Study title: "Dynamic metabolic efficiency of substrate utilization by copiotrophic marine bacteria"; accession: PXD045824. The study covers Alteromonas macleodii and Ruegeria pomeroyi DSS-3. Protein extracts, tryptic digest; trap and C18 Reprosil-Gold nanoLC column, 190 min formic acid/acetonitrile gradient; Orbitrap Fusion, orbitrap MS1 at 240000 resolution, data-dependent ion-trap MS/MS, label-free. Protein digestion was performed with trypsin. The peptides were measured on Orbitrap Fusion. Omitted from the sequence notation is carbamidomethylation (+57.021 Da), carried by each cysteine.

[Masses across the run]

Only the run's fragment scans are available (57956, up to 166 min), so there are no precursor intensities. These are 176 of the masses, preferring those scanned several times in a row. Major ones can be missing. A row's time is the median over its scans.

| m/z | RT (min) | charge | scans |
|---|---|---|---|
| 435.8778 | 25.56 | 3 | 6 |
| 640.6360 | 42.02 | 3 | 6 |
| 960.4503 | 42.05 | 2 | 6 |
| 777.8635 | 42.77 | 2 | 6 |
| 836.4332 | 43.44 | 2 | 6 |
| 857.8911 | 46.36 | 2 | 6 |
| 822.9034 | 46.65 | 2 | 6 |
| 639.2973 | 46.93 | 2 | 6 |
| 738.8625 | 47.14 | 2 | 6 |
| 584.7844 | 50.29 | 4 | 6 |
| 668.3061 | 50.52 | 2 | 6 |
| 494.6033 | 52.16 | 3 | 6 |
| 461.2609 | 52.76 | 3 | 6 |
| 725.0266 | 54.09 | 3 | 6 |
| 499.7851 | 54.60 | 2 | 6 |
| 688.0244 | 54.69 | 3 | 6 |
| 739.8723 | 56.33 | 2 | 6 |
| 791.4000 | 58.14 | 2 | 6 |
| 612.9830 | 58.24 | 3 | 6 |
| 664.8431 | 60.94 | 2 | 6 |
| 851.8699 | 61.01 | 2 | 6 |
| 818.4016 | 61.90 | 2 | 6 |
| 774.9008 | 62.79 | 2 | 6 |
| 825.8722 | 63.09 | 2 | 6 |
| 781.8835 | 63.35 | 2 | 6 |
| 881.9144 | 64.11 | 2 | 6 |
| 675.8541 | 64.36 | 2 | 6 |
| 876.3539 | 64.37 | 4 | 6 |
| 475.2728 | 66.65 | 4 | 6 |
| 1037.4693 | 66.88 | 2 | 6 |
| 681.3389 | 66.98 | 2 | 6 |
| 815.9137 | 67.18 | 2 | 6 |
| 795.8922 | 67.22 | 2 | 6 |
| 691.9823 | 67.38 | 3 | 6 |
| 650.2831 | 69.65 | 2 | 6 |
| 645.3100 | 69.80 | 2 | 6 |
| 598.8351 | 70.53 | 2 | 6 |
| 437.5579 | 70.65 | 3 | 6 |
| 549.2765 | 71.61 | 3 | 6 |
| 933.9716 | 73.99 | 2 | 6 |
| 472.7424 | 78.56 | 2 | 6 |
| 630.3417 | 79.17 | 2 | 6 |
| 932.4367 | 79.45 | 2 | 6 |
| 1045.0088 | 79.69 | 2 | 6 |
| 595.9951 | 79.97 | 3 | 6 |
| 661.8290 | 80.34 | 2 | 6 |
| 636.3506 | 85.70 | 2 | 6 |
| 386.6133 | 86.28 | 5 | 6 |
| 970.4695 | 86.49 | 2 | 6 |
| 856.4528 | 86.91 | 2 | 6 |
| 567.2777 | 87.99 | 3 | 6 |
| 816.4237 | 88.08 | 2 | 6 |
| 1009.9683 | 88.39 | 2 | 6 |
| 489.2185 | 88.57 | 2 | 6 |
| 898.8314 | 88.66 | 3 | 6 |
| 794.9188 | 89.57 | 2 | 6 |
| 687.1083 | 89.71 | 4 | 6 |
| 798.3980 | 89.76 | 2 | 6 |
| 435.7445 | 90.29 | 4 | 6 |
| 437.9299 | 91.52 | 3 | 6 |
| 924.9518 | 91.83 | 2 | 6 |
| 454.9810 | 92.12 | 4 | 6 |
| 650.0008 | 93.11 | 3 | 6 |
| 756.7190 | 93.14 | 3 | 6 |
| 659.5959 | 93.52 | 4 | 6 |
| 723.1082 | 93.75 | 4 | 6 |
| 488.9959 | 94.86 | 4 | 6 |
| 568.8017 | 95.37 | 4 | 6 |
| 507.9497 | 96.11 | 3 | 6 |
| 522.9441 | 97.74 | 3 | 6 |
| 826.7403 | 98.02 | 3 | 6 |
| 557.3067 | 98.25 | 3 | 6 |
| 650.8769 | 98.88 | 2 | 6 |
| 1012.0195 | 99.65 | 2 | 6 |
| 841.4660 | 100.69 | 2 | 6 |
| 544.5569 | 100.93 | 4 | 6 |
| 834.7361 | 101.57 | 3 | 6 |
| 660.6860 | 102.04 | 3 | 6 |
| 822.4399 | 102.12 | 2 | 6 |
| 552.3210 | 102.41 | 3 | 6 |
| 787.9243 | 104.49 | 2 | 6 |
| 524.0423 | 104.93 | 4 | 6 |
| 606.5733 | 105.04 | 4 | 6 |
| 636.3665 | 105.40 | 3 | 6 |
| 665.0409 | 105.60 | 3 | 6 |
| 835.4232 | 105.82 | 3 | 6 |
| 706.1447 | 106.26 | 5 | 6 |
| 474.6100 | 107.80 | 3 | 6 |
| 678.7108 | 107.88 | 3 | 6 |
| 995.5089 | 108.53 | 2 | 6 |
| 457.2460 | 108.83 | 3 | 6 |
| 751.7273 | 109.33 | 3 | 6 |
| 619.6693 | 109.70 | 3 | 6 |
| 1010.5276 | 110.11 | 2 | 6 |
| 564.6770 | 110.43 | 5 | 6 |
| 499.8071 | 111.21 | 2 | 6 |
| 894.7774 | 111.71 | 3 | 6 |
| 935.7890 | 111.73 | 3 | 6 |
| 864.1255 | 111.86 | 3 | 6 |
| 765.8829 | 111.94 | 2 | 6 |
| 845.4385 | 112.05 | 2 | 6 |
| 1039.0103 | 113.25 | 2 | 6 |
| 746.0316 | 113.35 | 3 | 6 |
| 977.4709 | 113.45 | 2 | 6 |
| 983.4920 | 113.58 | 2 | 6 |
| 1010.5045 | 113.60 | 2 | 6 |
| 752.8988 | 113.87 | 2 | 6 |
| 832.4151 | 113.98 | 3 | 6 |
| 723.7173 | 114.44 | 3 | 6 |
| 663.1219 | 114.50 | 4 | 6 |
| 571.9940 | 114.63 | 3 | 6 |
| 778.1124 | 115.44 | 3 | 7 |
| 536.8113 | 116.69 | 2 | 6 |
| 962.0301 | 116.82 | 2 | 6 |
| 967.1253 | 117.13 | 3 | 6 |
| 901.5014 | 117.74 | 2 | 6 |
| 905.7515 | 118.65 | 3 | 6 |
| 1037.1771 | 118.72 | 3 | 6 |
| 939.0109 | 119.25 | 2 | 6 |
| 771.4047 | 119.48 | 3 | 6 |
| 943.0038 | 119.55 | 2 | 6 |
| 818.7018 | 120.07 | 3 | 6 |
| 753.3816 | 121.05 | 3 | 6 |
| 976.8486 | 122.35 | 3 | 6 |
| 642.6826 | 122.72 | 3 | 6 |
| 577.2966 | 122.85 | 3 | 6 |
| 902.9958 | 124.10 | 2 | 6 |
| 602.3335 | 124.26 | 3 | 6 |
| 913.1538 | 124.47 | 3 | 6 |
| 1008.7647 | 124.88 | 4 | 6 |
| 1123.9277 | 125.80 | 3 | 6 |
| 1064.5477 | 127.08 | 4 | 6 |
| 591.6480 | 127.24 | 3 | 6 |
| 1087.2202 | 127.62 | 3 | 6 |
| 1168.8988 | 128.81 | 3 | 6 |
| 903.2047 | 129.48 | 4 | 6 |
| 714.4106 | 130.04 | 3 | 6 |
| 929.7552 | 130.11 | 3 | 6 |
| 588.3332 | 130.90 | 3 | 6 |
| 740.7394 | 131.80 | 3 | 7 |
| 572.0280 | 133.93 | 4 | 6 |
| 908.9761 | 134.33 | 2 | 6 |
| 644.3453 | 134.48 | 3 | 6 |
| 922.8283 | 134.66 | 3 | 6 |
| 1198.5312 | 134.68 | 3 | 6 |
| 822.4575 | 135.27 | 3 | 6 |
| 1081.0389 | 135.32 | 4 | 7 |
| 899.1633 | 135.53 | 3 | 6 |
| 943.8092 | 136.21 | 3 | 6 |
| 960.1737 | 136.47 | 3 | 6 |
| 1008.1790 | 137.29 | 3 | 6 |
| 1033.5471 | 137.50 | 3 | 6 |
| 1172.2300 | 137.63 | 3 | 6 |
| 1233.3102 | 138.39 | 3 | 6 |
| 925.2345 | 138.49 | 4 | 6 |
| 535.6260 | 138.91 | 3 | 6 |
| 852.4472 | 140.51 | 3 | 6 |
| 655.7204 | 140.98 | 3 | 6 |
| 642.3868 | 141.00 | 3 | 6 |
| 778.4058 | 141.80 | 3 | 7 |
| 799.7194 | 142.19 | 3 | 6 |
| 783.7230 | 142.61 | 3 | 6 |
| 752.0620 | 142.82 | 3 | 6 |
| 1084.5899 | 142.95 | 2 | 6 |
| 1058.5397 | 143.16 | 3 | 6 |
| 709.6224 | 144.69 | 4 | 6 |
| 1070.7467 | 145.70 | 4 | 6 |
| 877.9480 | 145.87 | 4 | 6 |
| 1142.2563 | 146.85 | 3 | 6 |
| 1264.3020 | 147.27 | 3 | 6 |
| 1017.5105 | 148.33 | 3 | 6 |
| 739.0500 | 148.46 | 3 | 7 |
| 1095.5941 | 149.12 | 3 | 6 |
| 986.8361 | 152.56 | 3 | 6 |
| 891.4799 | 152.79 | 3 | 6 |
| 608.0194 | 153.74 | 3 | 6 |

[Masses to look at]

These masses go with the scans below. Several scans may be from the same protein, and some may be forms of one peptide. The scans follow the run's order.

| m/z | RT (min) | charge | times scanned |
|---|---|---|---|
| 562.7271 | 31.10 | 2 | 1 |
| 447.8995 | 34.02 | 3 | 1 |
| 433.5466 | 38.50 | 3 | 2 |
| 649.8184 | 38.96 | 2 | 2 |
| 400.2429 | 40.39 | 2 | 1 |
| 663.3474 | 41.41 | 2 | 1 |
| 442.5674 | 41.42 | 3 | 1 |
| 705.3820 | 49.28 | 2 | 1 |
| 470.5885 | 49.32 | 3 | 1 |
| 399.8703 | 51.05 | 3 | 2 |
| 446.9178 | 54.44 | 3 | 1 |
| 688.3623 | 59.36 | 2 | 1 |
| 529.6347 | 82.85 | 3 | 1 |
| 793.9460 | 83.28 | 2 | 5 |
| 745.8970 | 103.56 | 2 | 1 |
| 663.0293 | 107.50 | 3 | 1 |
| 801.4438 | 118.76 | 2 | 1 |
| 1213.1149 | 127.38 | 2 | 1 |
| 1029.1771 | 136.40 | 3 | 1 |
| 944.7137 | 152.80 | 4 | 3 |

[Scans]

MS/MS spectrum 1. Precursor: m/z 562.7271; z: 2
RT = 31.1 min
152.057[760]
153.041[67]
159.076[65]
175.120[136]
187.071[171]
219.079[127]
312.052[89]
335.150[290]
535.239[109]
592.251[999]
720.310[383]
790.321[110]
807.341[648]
What each peak is: y1 +R 175.120; y2 +C 335.150; y5 +GAE 592.251; y6 +Q 720.310; y7 +S 807.341; b2 +AD 187.071; y7-NH3 790.321; a2 159.076; internal-MS 219.079
Call: ADMSQGAECR (99%)

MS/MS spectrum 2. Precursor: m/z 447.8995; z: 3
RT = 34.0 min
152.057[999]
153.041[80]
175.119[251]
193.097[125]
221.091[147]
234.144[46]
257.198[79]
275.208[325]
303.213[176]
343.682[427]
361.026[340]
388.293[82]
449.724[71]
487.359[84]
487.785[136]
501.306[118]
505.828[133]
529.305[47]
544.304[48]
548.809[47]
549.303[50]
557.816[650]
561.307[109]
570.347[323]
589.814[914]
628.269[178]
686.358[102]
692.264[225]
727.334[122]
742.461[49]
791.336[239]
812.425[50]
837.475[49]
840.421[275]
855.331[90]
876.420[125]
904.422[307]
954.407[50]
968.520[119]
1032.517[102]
What each peak is: y2 +KK 275.208; y3 +I 388.293; y4 +V 487.359; y8++ 487.785; y9++ +M[Oxidation] 561.307; y10++ +G 589.814; b2 +YG 221.091; b7 855.331; b8 +V 954.407; y2-H2O 257.198; y9-CH4SO++ 529.305; y10-CH4SO++ 557.816; b7-CH4SO 791.336; a2 193.097
Call: YGM[Oxidation]SREDVIKK (99%)

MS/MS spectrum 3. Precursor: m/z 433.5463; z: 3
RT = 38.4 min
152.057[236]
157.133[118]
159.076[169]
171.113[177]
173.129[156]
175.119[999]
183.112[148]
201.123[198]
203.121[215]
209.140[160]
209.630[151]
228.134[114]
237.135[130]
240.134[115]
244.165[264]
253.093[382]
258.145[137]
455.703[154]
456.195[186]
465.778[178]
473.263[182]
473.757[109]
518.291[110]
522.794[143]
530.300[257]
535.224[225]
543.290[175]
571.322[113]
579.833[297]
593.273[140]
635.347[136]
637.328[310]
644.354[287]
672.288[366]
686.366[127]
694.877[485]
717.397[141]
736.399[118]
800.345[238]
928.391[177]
What each peak is: y1 +R 175.119; y4 +MND 535.224; y5 +H 672.288; y6 +Q 800.345; y7 +Q 928.391; y10++ +SAV 593.273; b2 +LS 201.123; y7-H2O++ 455.703; y7-NH3++ 456.195; b2-H2O 183.112; a2 173.129; a3 244.165; internal-SAV-H2O 240.134; internal-SAV 258.145
Call: LSAVQQHMNDR (99%)

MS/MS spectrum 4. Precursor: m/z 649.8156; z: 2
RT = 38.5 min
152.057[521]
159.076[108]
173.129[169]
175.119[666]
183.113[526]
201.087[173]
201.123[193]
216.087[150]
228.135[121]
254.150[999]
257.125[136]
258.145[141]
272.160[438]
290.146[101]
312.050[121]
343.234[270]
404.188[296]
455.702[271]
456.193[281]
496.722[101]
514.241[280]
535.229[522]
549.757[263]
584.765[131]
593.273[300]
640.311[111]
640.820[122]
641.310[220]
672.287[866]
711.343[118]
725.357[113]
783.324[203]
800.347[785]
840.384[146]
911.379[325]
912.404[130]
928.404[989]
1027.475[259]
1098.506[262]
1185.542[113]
Same neutral mass as scan 3, in a different charge state and at about the same time. The peaks in common include scan 3's b2, y1, y4, y5, y6, y7 and y10++.
What each peak is: y1 +R 175.119; y2 +D 290.146; y3 +N 404.188; y4 +M 535.229; y5 +H 672.287; y6 +Q 800.347; y7 +Q 928.404; y8 +V 1027.475; y8++ 514.241; y9 +A 1098.506; y9++ 549.757; y10 +S 1185.542; y10++ 593.273; b2 +LS 201.123; b3 +A 272.160; y6-NH3 783.324; y7-NH3 911.379; y7-H2O++ 455.702; y7-NH3++ 456.193; y10-NH3++ 584.765; b2-H2O 183.113; b3-H2O 254.150; a2 173.129; p-NH3++ 641.310; internal-SA 159.076; internal-VQ 228.135; internal-QQ 257.125; internal-SAV 258.145
Call: LSAVQQHMNDR (99%)

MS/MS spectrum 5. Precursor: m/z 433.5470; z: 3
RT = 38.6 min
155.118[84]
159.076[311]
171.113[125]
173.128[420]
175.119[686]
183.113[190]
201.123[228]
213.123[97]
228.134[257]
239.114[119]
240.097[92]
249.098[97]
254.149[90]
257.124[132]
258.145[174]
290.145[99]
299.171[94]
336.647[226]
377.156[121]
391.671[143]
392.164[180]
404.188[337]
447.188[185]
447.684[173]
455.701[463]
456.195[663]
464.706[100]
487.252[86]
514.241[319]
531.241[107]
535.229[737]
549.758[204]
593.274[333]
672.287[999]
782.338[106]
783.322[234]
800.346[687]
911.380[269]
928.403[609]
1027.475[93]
Same precursor as scan 3 and at about the same time. Shared peaks include scan 3's b2, y1, y4, y5, y6, y7 and y10++.
What each peak is: y1 +R 175.119; y2 +D 290.145; y3 +N 404.188; y4 +M 535.229; y5 +H 672.287; y5++ 336.647; y6 +Q 800.346; y7 +Q 928.403; y7++ 464.706; y8 +V 1027.475; y8++ 514.241; y9++ +A 549.758; y10++ +S 593.274; b2 +LS 201.123; y6-H2O 782.338; y6-NH3 783.322; y6-H2O++ 391.671; y6-NH3++ 392.164; y7-NH3 911.380; y7-H2O++ 455.701; y7-NH3++ 456.195; b2-H2O 183.113; b3-H2O 254.149; a2 173.128; internal-SA 159.076; internal-AV 171.113; internal-VQ 228.134; internal-QQ 257.124; internal-SAV 258.145; internal-AVQ 299.171
Call: LSAVQQHMNDR (99%)

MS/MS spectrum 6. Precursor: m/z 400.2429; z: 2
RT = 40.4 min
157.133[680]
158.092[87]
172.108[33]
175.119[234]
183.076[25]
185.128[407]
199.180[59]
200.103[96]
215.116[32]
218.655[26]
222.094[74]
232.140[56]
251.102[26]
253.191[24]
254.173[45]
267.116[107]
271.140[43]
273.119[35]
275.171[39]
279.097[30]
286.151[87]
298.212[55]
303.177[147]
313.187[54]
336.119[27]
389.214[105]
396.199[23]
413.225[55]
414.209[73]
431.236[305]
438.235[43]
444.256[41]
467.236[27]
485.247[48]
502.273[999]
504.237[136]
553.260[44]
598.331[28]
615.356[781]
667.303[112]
What each peak is: y1 +R 175.119; y2 +G 232.140; y3 +A 303.177; y4 +Q 431.236; y5 +A 502.273; y6 +I 615.356; b2 +AL 185.128; b3 +I 298.212; y1-NH3 158.092; y2-NH3 215.116; y3-NH3 286.151; y4-H2O 413.225; y4-NH3 414.209; y5-NH3 485.247; y6-NH3 598.331; a2 157.133; internal-AQ-CO 172.108; internal-AQ 200.103; internal-AQA 271.140; internal-IAQ 313.187
Call: ALIAQAGR (99%)

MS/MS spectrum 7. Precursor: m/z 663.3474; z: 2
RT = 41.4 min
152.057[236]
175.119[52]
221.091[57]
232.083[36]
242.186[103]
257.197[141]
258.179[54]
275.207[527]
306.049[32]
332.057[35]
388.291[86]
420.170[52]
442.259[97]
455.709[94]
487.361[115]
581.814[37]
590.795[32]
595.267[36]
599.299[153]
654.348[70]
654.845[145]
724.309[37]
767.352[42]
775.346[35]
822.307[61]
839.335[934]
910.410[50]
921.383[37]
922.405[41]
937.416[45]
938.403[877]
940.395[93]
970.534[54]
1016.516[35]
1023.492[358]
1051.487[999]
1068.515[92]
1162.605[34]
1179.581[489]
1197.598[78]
Against scan 2, the neutral mass is about 16.00 Da lighter. Recurring here: scan 2's b2, y2, y3 and y4. Shifted by that mass, divided by the ion's charge: that scan's b7 to 839.335, b8 to 938.403, y10++ to 581.814.
What each peak is: y2 +KK 275.207; y3 +I 388.291; y4 +V 487.361; y10++ 581.814; b2 +YG 221.091; b5 +MSR 595.267; b6 +E 724.309; b7 +D 839.335; b7++ 420.170; b8 +V 938.403; b9 +I 1051.487; b10 +K 1179.581; y2-H2O 257.197; y2-NH3 258.179; b7-NH3 822.307; b8-NH3 921.383; a8 910.410; a9 1023.492; p-H2O++ 654.348; internal-IK 242.186
Call: YGMSREDVIKK (99%)

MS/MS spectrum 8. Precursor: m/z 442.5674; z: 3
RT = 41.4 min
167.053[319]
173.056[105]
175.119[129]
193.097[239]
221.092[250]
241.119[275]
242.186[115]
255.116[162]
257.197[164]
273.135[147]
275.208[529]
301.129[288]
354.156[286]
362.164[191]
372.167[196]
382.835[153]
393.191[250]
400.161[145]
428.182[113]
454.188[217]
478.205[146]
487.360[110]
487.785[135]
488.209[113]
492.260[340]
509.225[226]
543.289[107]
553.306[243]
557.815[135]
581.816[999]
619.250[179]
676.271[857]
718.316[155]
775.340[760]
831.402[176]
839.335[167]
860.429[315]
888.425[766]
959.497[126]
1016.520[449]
Same neutral mass as scan 7, in a different charge state and at about the same time. Recurring here: that scan's b2, b7, y2, y4 and y10++.
What each peak is: y2 +KK 275.208; y4 +VI 487.360; y8++ 487.785; y9++ +M 553.306; y10++ +G 581.816; b2 +YG 221.092; b7 839.335; y2-H2O 257.197; a2 193.097; internal-SRED 488.209
Call: YGMSREDVIKK (99%)

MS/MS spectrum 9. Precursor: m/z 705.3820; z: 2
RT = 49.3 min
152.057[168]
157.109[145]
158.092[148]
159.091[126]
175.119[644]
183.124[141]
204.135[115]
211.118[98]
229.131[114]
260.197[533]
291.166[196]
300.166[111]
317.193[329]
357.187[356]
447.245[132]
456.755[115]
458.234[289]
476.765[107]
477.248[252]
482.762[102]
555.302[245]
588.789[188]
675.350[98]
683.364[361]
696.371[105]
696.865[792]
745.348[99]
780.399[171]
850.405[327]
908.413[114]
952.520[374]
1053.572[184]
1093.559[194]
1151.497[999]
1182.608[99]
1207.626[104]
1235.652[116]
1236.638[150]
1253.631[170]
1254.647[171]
What each peak is: y1 +R 175.119; y3 +AA 317.193; y9 952.520; y9++ 476.765; y10 +T 1053.572; y11 +E 1182.608; b3 +RAE 357.187; b4 +T 458.234; b7 +PPQ 780.399; b8++ +L 447.245; b9++ +A 482.762; b10 +E 1093.559; y1-H2O 157.109; y1-NH3 158.092; y2-NH3 229.131; y3-NH3 300.166; b2-NH3 211.118; p-H2O++ 696.371; p-NH3++ 696.865
Call: RAETPPQLAEAAR (90%)

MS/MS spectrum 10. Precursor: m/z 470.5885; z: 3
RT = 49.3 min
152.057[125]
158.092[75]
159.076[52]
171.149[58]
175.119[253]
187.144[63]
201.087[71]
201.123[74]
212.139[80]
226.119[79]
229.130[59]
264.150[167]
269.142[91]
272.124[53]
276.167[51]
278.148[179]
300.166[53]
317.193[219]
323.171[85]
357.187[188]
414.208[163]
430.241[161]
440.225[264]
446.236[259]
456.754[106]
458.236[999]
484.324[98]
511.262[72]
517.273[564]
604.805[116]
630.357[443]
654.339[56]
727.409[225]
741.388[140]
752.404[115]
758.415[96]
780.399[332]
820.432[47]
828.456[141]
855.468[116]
Same neutral mass as scan 9, in a different charge state and at about the same time. Recurring here: that scan's b3, b4, b7, y1 and y3.
What each peak is: y1 +R 175.119; y3 +AA 317.193; y4 +E 446.236; y5 +A 517.273; y6 +L 630.357; y7 +Q 758.415; y8 +P 855.468; b3 +RAE 357.187; b4 +T 458.236; b5++ +P 278.148; b7 +PQ 780.399; y1-NH3 158.092; y2-NH3 229.130; y3-NH3 300.166; y7-NH3 741.388; b4-H2O 440.225; b5-H2O++ 269.142; a4 430.241; a7 752.404; internal-AE 201.087; internal-PQ 226.119; internal-AEA 272.124; internal-PPQ 323.171
Call: RAETPPQLAEAAR (99%)

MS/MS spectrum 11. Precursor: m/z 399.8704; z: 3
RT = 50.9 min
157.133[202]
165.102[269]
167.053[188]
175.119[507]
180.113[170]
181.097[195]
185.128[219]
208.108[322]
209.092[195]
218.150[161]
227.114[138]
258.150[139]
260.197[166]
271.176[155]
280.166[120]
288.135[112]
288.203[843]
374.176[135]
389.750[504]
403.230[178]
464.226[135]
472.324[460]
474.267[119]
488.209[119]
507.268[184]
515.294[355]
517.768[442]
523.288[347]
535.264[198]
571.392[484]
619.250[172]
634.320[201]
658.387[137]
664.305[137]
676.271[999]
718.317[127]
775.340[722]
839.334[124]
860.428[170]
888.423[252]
Relative to scan 7, this peptide measures about 128.09 Da lighter. Recurring here: that scan's b7. Shifted by that mass, divided by the ion's charge: scan 7's y3 to 260.197 (y2 here), y10++ to 517.768 (y9++ here).
What each peak is: y2 +IK 260.197; y9++ 517.768; b7 839.334
Call: YGMSREDVIK (90%)
Likely also present: SRYGAEMDIR (3+, m/z 399.86): y1 175.119; y2 288.203; y3 403.230; b4 464.226; b5 535.264; b6 664.305

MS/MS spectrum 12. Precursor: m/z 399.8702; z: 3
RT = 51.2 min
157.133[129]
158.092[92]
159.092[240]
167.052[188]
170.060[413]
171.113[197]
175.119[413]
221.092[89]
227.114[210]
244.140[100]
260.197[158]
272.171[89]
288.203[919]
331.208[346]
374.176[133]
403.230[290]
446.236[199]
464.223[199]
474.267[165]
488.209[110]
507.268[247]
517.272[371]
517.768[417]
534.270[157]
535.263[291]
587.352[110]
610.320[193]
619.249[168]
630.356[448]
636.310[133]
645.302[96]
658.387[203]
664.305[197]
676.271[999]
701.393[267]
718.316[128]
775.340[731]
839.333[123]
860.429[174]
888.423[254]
Same precursor as scan 11 and at about the same time. Shared peaks include scan 11's b7, y2 and y9++.
What each peak is: y2 +IK 260.197; y9++ 517.768; b2 +YG 221.092; b7 839.333
Call: YGMSREDVIK (90%)
Likely also present: VALADVGR (2+, m/z 400.73): b2 171.113; y1 175.119; y3 331.208; y4 446.236; y5 517.272; y6 630.356; y7 701.393

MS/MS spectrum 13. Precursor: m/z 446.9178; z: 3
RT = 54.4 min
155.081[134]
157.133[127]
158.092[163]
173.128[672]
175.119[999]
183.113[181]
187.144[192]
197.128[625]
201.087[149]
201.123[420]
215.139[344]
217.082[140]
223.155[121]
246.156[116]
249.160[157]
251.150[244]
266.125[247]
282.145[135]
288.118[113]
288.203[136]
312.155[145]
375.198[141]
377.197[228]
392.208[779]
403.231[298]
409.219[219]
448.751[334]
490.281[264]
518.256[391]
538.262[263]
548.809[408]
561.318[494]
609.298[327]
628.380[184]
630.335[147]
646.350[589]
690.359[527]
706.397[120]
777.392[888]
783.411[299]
What each peak is: y1 +R 175.119; y3 +VE 403.231; y4 +D 518.256; y5 +K 646.350; y6 +H 783.411; y6++ 392.208; y7++ +L 448.751; y9++ +SL 548.809; y1-NH3 158.092; b3-H2O 312.155; a2 215.139
Call: ELSLLHKDVER (99%)

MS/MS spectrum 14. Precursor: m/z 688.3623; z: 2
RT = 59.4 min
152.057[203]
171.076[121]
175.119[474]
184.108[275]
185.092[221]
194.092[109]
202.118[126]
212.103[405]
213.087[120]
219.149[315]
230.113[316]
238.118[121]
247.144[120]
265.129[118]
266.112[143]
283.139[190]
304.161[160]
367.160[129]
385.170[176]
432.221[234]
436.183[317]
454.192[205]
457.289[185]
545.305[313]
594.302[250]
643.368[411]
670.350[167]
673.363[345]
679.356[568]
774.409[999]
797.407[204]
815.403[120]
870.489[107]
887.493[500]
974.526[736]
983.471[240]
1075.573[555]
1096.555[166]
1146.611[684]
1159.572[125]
What each peak is: y1 +R 175.119; y2 +E 304.161; y3 +Q 432.221; y4 +L 545.305; y5 +Q 673.363; y6 +T 774.409; y7 +L 887.493; y8 +S 974.526; y9 +T 1075.573; y10 +A 1146.611; b2 +QT 230.113; b2-H2O 212.103; b2-NH3 213.087; b3-H2O 283.139; b4-NH3 385.170; a2 202.118; p-H2O++ 679.356
Call: QTATSLTQLQER (99%)

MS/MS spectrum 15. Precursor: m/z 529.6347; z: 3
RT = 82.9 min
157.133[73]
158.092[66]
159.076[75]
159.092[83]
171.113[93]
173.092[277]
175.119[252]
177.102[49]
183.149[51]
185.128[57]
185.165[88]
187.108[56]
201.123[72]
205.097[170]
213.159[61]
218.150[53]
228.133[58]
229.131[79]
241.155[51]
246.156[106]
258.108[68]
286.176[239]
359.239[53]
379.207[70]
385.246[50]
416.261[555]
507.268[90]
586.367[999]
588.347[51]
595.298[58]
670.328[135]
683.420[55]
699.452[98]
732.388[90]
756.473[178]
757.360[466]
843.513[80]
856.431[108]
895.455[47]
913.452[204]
What each peak is: y1 +R 175.119; y2 +A 246.156; y3 +I 359.239; y4 +G 416.261; y6 +GL 586.367; y7 +I 699.452; y8 +G 756.473; b2 +TA 173.092; b3 +I 286.176; b4 +V 385.246; y1-NH3 158.092; y2-NH3 229.131; internal-AI-CO 157.133; internal-TG 159.076; internal-GI 171.113; internal-AI 185.128; internal-IV-CO 185.165; internal-VT 201.123; internal-IV 213.159; internal-GIG 228.133
Call: TAIVTGSNSGIGLGIAR (99%)

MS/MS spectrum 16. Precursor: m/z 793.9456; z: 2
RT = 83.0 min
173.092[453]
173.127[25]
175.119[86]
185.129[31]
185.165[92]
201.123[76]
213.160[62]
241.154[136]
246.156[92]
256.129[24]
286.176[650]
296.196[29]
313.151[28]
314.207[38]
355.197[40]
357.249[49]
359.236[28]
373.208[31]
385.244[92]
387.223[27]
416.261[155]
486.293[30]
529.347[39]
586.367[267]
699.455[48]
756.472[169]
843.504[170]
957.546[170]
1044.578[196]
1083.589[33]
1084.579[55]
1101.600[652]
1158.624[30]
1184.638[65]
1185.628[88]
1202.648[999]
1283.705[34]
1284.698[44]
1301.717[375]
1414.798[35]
The same neutral mass as scan 15, in a different charge state and at about the same time. Shared peaks include scan 15's b4, y1, y2, y3, y4, y6, y7 and y8.
What each peak is: y1 +R 175.119; y2 +A 246.156; y3 +I 359.236; y4 +G 416.261; y5 +L 529.347; y6 +G 586.367; y7 +I 699.455; y8 +G 756.472; y9 +S 843.504; y10 +N 957.546; y11 +S 1044.578; y12 +G 1101.600; y13 +T 1202.648; y14 +V 1301.717; y15 +I 1414.798; b2 +TA 173.092; b3 +I 286.176; b4 +V 385.244; b5 +T 486.293; y12-H2O 1083.589; y12-NH3 1084.579; y13-H2O 1184.638; y13-NH3 1185.628; y14-H2O 1283.705; y14-NH3 1284.698; a4 357.249; internal-VT-CO 173.127; internal-AI 185.129; internal-IV-CO 185.165; internal-VT 201.123; internal-IV 213.160; internal-IVT-H2O 296.196; internal-IVT 314.207
Call: TAIVTGSNSGIGLGIAR (99%)

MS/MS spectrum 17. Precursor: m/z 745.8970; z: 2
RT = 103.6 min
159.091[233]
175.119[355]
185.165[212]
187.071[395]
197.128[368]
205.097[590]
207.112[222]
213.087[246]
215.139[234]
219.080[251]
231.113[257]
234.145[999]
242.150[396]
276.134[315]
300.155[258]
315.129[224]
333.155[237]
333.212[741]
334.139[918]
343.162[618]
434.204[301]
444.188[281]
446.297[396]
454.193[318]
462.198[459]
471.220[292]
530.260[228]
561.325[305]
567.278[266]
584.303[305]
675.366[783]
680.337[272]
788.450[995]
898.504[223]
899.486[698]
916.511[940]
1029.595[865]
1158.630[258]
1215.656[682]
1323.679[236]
What each peak is: y2 +SK 234.145; y3 +V 333.212; y4 +I 446.297; y5 +D 561.325; y6 +N 675.366; y7 +L 788.450; y8 +Q 916.511; y9 +I 1029.595; y10 +E 1158.630; y11 +G 1215.656; b3 +GAF 276.134; b4 +G 333.155; b5 +E 462.198; y8-H2O 898.504; y8-NH3 899.486; b5-H2O 444.188; a5 434.204; internal-GE 187.071; internal-FG 205.097; internal-IQ 242.150; internal-GEI 300.155; internal-FGE 334.139; internal-LND 343.162; internal-QLND 471.220
Call: GAFGEIQLNDIVSK (99%)

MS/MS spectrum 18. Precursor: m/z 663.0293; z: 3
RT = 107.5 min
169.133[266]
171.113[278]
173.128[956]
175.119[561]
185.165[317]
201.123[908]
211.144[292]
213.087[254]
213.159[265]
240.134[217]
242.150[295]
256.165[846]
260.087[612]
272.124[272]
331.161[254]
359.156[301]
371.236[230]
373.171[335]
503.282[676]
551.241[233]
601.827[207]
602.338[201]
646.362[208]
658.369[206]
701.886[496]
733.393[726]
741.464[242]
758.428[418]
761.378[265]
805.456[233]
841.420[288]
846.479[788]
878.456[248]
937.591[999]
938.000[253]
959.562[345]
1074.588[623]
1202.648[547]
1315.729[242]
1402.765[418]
What each peak is: y1 +R 175.119; y5 646.362; y6 +S 733.393; y7 +L 846.479; y8 +I 959.562; y9 +D 1074.588; y10 +Q 1202.648; y10++ 601.827; y11 +L 1315.729; y11++ 658.369; y12 +S 1402.765; y12++ 701.886; y13++ +L 758.428; b2 +LS 201.123; b4 +GD 373.171; b3-H2O 240.134; a2 173.128; internal-VL-CO 185.165; internal-VL 213.159; internal-LQ 242.150; internal-SGD 260.087; internal-GDV 272.124; internal-SGDV 359.156
Call: LSGDVLSLQDILSNKQTR (99%)

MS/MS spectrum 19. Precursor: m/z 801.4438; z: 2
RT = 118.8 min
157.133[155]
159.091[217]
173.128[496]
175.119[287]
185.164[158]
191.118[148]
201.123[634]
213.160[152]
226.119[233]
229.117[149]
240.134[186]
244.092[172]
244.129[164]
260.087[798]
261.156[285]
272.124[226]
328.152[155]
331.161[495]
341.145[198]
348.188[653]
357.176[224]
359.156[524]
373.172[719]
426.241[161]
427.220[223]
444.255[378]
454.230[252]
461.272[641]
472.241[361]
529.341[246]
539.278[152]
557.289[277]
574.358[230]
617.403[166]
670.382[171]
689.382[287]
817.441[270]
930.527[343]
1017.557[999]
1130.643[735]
Compared with scan 18, the neutral mass is about 385.19 Da lighter. The peaks in common include that scan's b2 and b4. Moved by the same mass: scan 18's y8 to 574.358 (y5 here), y9 to 689.382 (y6 here), y10 to 817.441 (y7 here), y11 to 930.527 (y8 here), y12 to 1017.557 (y9 here).
What each peak is: y2 +NK 261.156; y3 +S 348.188; y4 +L 461.272; y5 +I 574.358; y6 +D 689.382; y7 +Q 817.441; y8 +L 930.527; y9 +S 1017.557; y10 +L 1130.643; b2 +LS 201.123; b4 +GD 373.172; b5 +V 472.241; y2-NH3 244.129; y3-NH3 331.161; b3-H2O 240.134; b5-H2O 454.230; a2 173.128; internal-VL-CO 185.164; internal-VL 213.160; internal-DI 229.117; internal-QD 244.092; internal-SGD 260.087; internal-GDV 272.124; internal-LQD 357.176; internal-SGDV 359.156
Call: LSGDVLSLQDILSNK (99%)

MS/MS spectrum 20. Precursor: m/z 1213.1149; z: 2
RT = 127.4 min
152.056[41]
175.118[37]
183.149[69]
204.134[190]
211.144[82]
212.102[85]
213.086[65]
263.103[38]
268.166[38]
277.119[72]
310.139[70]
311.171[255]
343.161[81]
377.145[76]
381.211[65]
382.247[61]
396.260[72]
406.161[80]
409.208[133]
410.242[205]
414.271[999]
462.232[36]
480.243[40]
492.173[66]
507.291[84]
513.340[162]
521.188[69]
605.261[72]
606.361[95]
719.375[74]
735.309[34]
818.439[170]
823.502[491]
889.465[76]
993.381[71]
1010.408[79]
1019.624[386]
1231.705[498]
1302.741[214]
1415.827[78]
What each peak is: y2 +GK 204.134; y4 +PL 414.271; y5 +V 513.340; y8 +PNV 823.502; y10 +PV 1019.624; y12 +PD 1231.705; y13 +A 1302.741; y14 +L 1415.827; b3 +LDN 343.161; b5 +FD 605.261; b8 +FEE 1010.408; y4-H2O 396.260; b8-NH3 993.381; internal-PL-CO 183.149; internal-PL 211.144; internal-PN 212.102; internal-PD 213.086; internal-FD 263.103; internal-PLG 268.166; internal-FE 277.119; internal-PDP 310.139; internal-VPN 311.171; internal-DNF 377.145; internal-FEE 406.161; internal-PDPV 409.208; internal-VPNV 410.242; internal-DNFD 492.173; internal-PVPNV 507.291; internal-DFEE 521.188; internal-PVPNVV 606.361
Call: LDNFDFEELAPDPVPNVVPLGK (90%)

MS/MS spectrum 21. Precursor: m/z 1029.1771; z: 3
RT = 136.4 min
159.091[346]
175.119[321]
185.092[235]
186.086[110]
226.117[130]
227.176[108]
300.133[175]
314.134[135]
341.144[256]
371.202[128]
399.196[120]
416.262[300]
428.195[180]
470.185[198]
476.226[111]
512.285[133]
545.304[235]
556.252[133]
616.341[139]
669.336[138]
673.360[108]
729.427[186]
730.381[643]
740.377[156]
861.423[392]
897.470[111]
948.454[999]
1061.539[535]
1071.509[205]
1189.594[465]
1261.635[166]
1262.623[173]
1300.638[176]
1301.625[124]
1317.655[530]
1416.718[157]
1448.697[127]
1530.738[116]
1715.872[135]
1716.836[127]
What each peak is: y1 +R 175.119; y3 +QL 416.262; y4 +E 545.304; y5 +Q 673.360; y6 +G 730.381; y7 +M 861.423; y8 +S 948.454; y9 +L 1061.539; y10 +Q 1189.594; y11 +Q 1317.655; y12 +V 1416.718; b10 1071.509; y11-NH3 1300.638; b2-H2O 185.092; b3-H2O 314.134; internal-GQ 186.086; internal-GQNV 399.196; internal-PMAQ 428.195; internal-PMAQQ 556.252; internal-PMAQQL 669.336; imm W 159.091
Call: TTEPMAQQLAWLGQNVQQLSMGQEQLR (99%)

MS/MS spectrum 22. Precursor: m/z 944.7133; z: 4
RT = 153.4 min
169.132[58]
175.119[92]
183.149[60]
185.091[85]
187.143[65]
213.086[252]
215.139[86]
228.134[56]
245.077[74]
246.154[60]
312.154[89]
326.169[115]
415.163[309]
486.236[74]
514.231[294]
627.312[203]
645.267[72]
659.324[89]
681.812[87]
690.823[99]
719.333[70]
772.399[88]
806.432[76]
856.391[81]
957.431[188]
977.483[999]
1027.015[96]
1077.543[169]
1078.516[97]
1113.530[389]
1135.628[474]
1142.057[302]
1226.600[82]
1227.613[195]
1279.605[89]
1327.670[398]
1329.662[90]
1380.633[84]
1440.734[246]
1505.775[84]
What each peak is: no ion series assigned
Call: unidentified

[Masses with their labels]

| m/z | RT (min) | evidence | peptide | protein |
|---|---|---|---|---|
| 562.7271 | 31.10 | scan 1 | ADMSQGAECR | bdh-1 |
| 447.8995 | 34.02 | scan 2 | YGM[Oxidation]SREDVIKK | bdh-1 |
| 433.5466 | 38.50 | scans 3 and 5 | LSAVQQHMNDR | DNA recombination protein RmuC homolog (Q5LN51) |
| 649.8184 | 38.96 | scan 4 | LSAVQQHMNDR | DNA recombination protein RmuC homolog (Q5LN51) |
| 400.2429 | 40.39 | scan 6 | ALIAQAGR | bdh-1 |
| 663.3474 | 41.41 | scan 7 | YGMSREDVIKK | bdh-1 |
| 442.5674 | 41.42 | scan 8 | YGMSREDVIKK | bdh-1 |
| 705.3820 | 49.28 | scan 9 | RAETPPQLAEAAR | DNA recombination protein RmuC homolog (Q5LN51) |
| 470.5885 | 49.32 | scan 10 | RAETPPQLAEAAR | DNA recombination protein RmuC homolog (Q5LN51) |
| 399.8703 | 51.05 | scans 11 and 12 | YGMSREDVIK | bdh-1 |
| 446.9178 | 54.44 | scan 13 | ELSLLHKDVER | DNA recombination protein RmuC homolog (Q5LN51) |
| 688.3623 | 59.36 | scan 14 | QTATSLTQLQER | DNA recombination protein RmuC homolog (Q5LN51) |
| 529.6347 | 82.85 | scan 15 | TAIVTGSNSGIGLGIAR | bdh-1 |
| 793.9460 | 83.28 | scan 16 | TAIVTGSNSGIGLGIAR | bdh-1 |
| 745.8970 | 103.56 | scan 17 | GAFGEIQLNDIVSK | DNA recombination protein RmuC homolog (Q5LN51) |
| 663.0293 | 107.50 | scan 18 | LSGDVLSLQDILSNKQTR | DNA recombination protein RmuC homolog (Q5LN51) |
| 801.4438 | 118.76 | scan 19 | LSGDVLSLQDILSNK | DNA recombination protein RmuC homolog (Q5LN51) |
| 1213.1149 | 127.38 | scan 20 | LDNFDFEELAPDPVPNVVPLGK | DNA recombination protein RmuC homolog (Q5LN51) |
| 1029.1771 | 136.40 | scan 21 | TTEPMAQQLAWLGQNVQQLSMGQEQLR | DNA recombination protein RmuC homolog (Q5LN51) |
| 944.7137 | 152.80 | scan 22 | no label | - |

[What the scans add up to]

- Scans 1, 2, 6, 7, 8, 11, 12, 15 and 16: 5 peptides of D-beta-hydroxybutyrate dehydrogenase (bdh-1, Q5LRR0). These scans cover residues 7-23, 63-80 and 201-211 of its 257 residues.
- Scans 3, 4, 5, 9, 10, 13, 14, 17, 18, 19, 20 and 21: 9 peptides of DNA recombination protein RmuC homolog (SPO3361, Q5LN51). These scans cover residues 46-72, 97-107, 136-147, 161-192, 240-252, 342-352 and 388-409 of its 412 residues.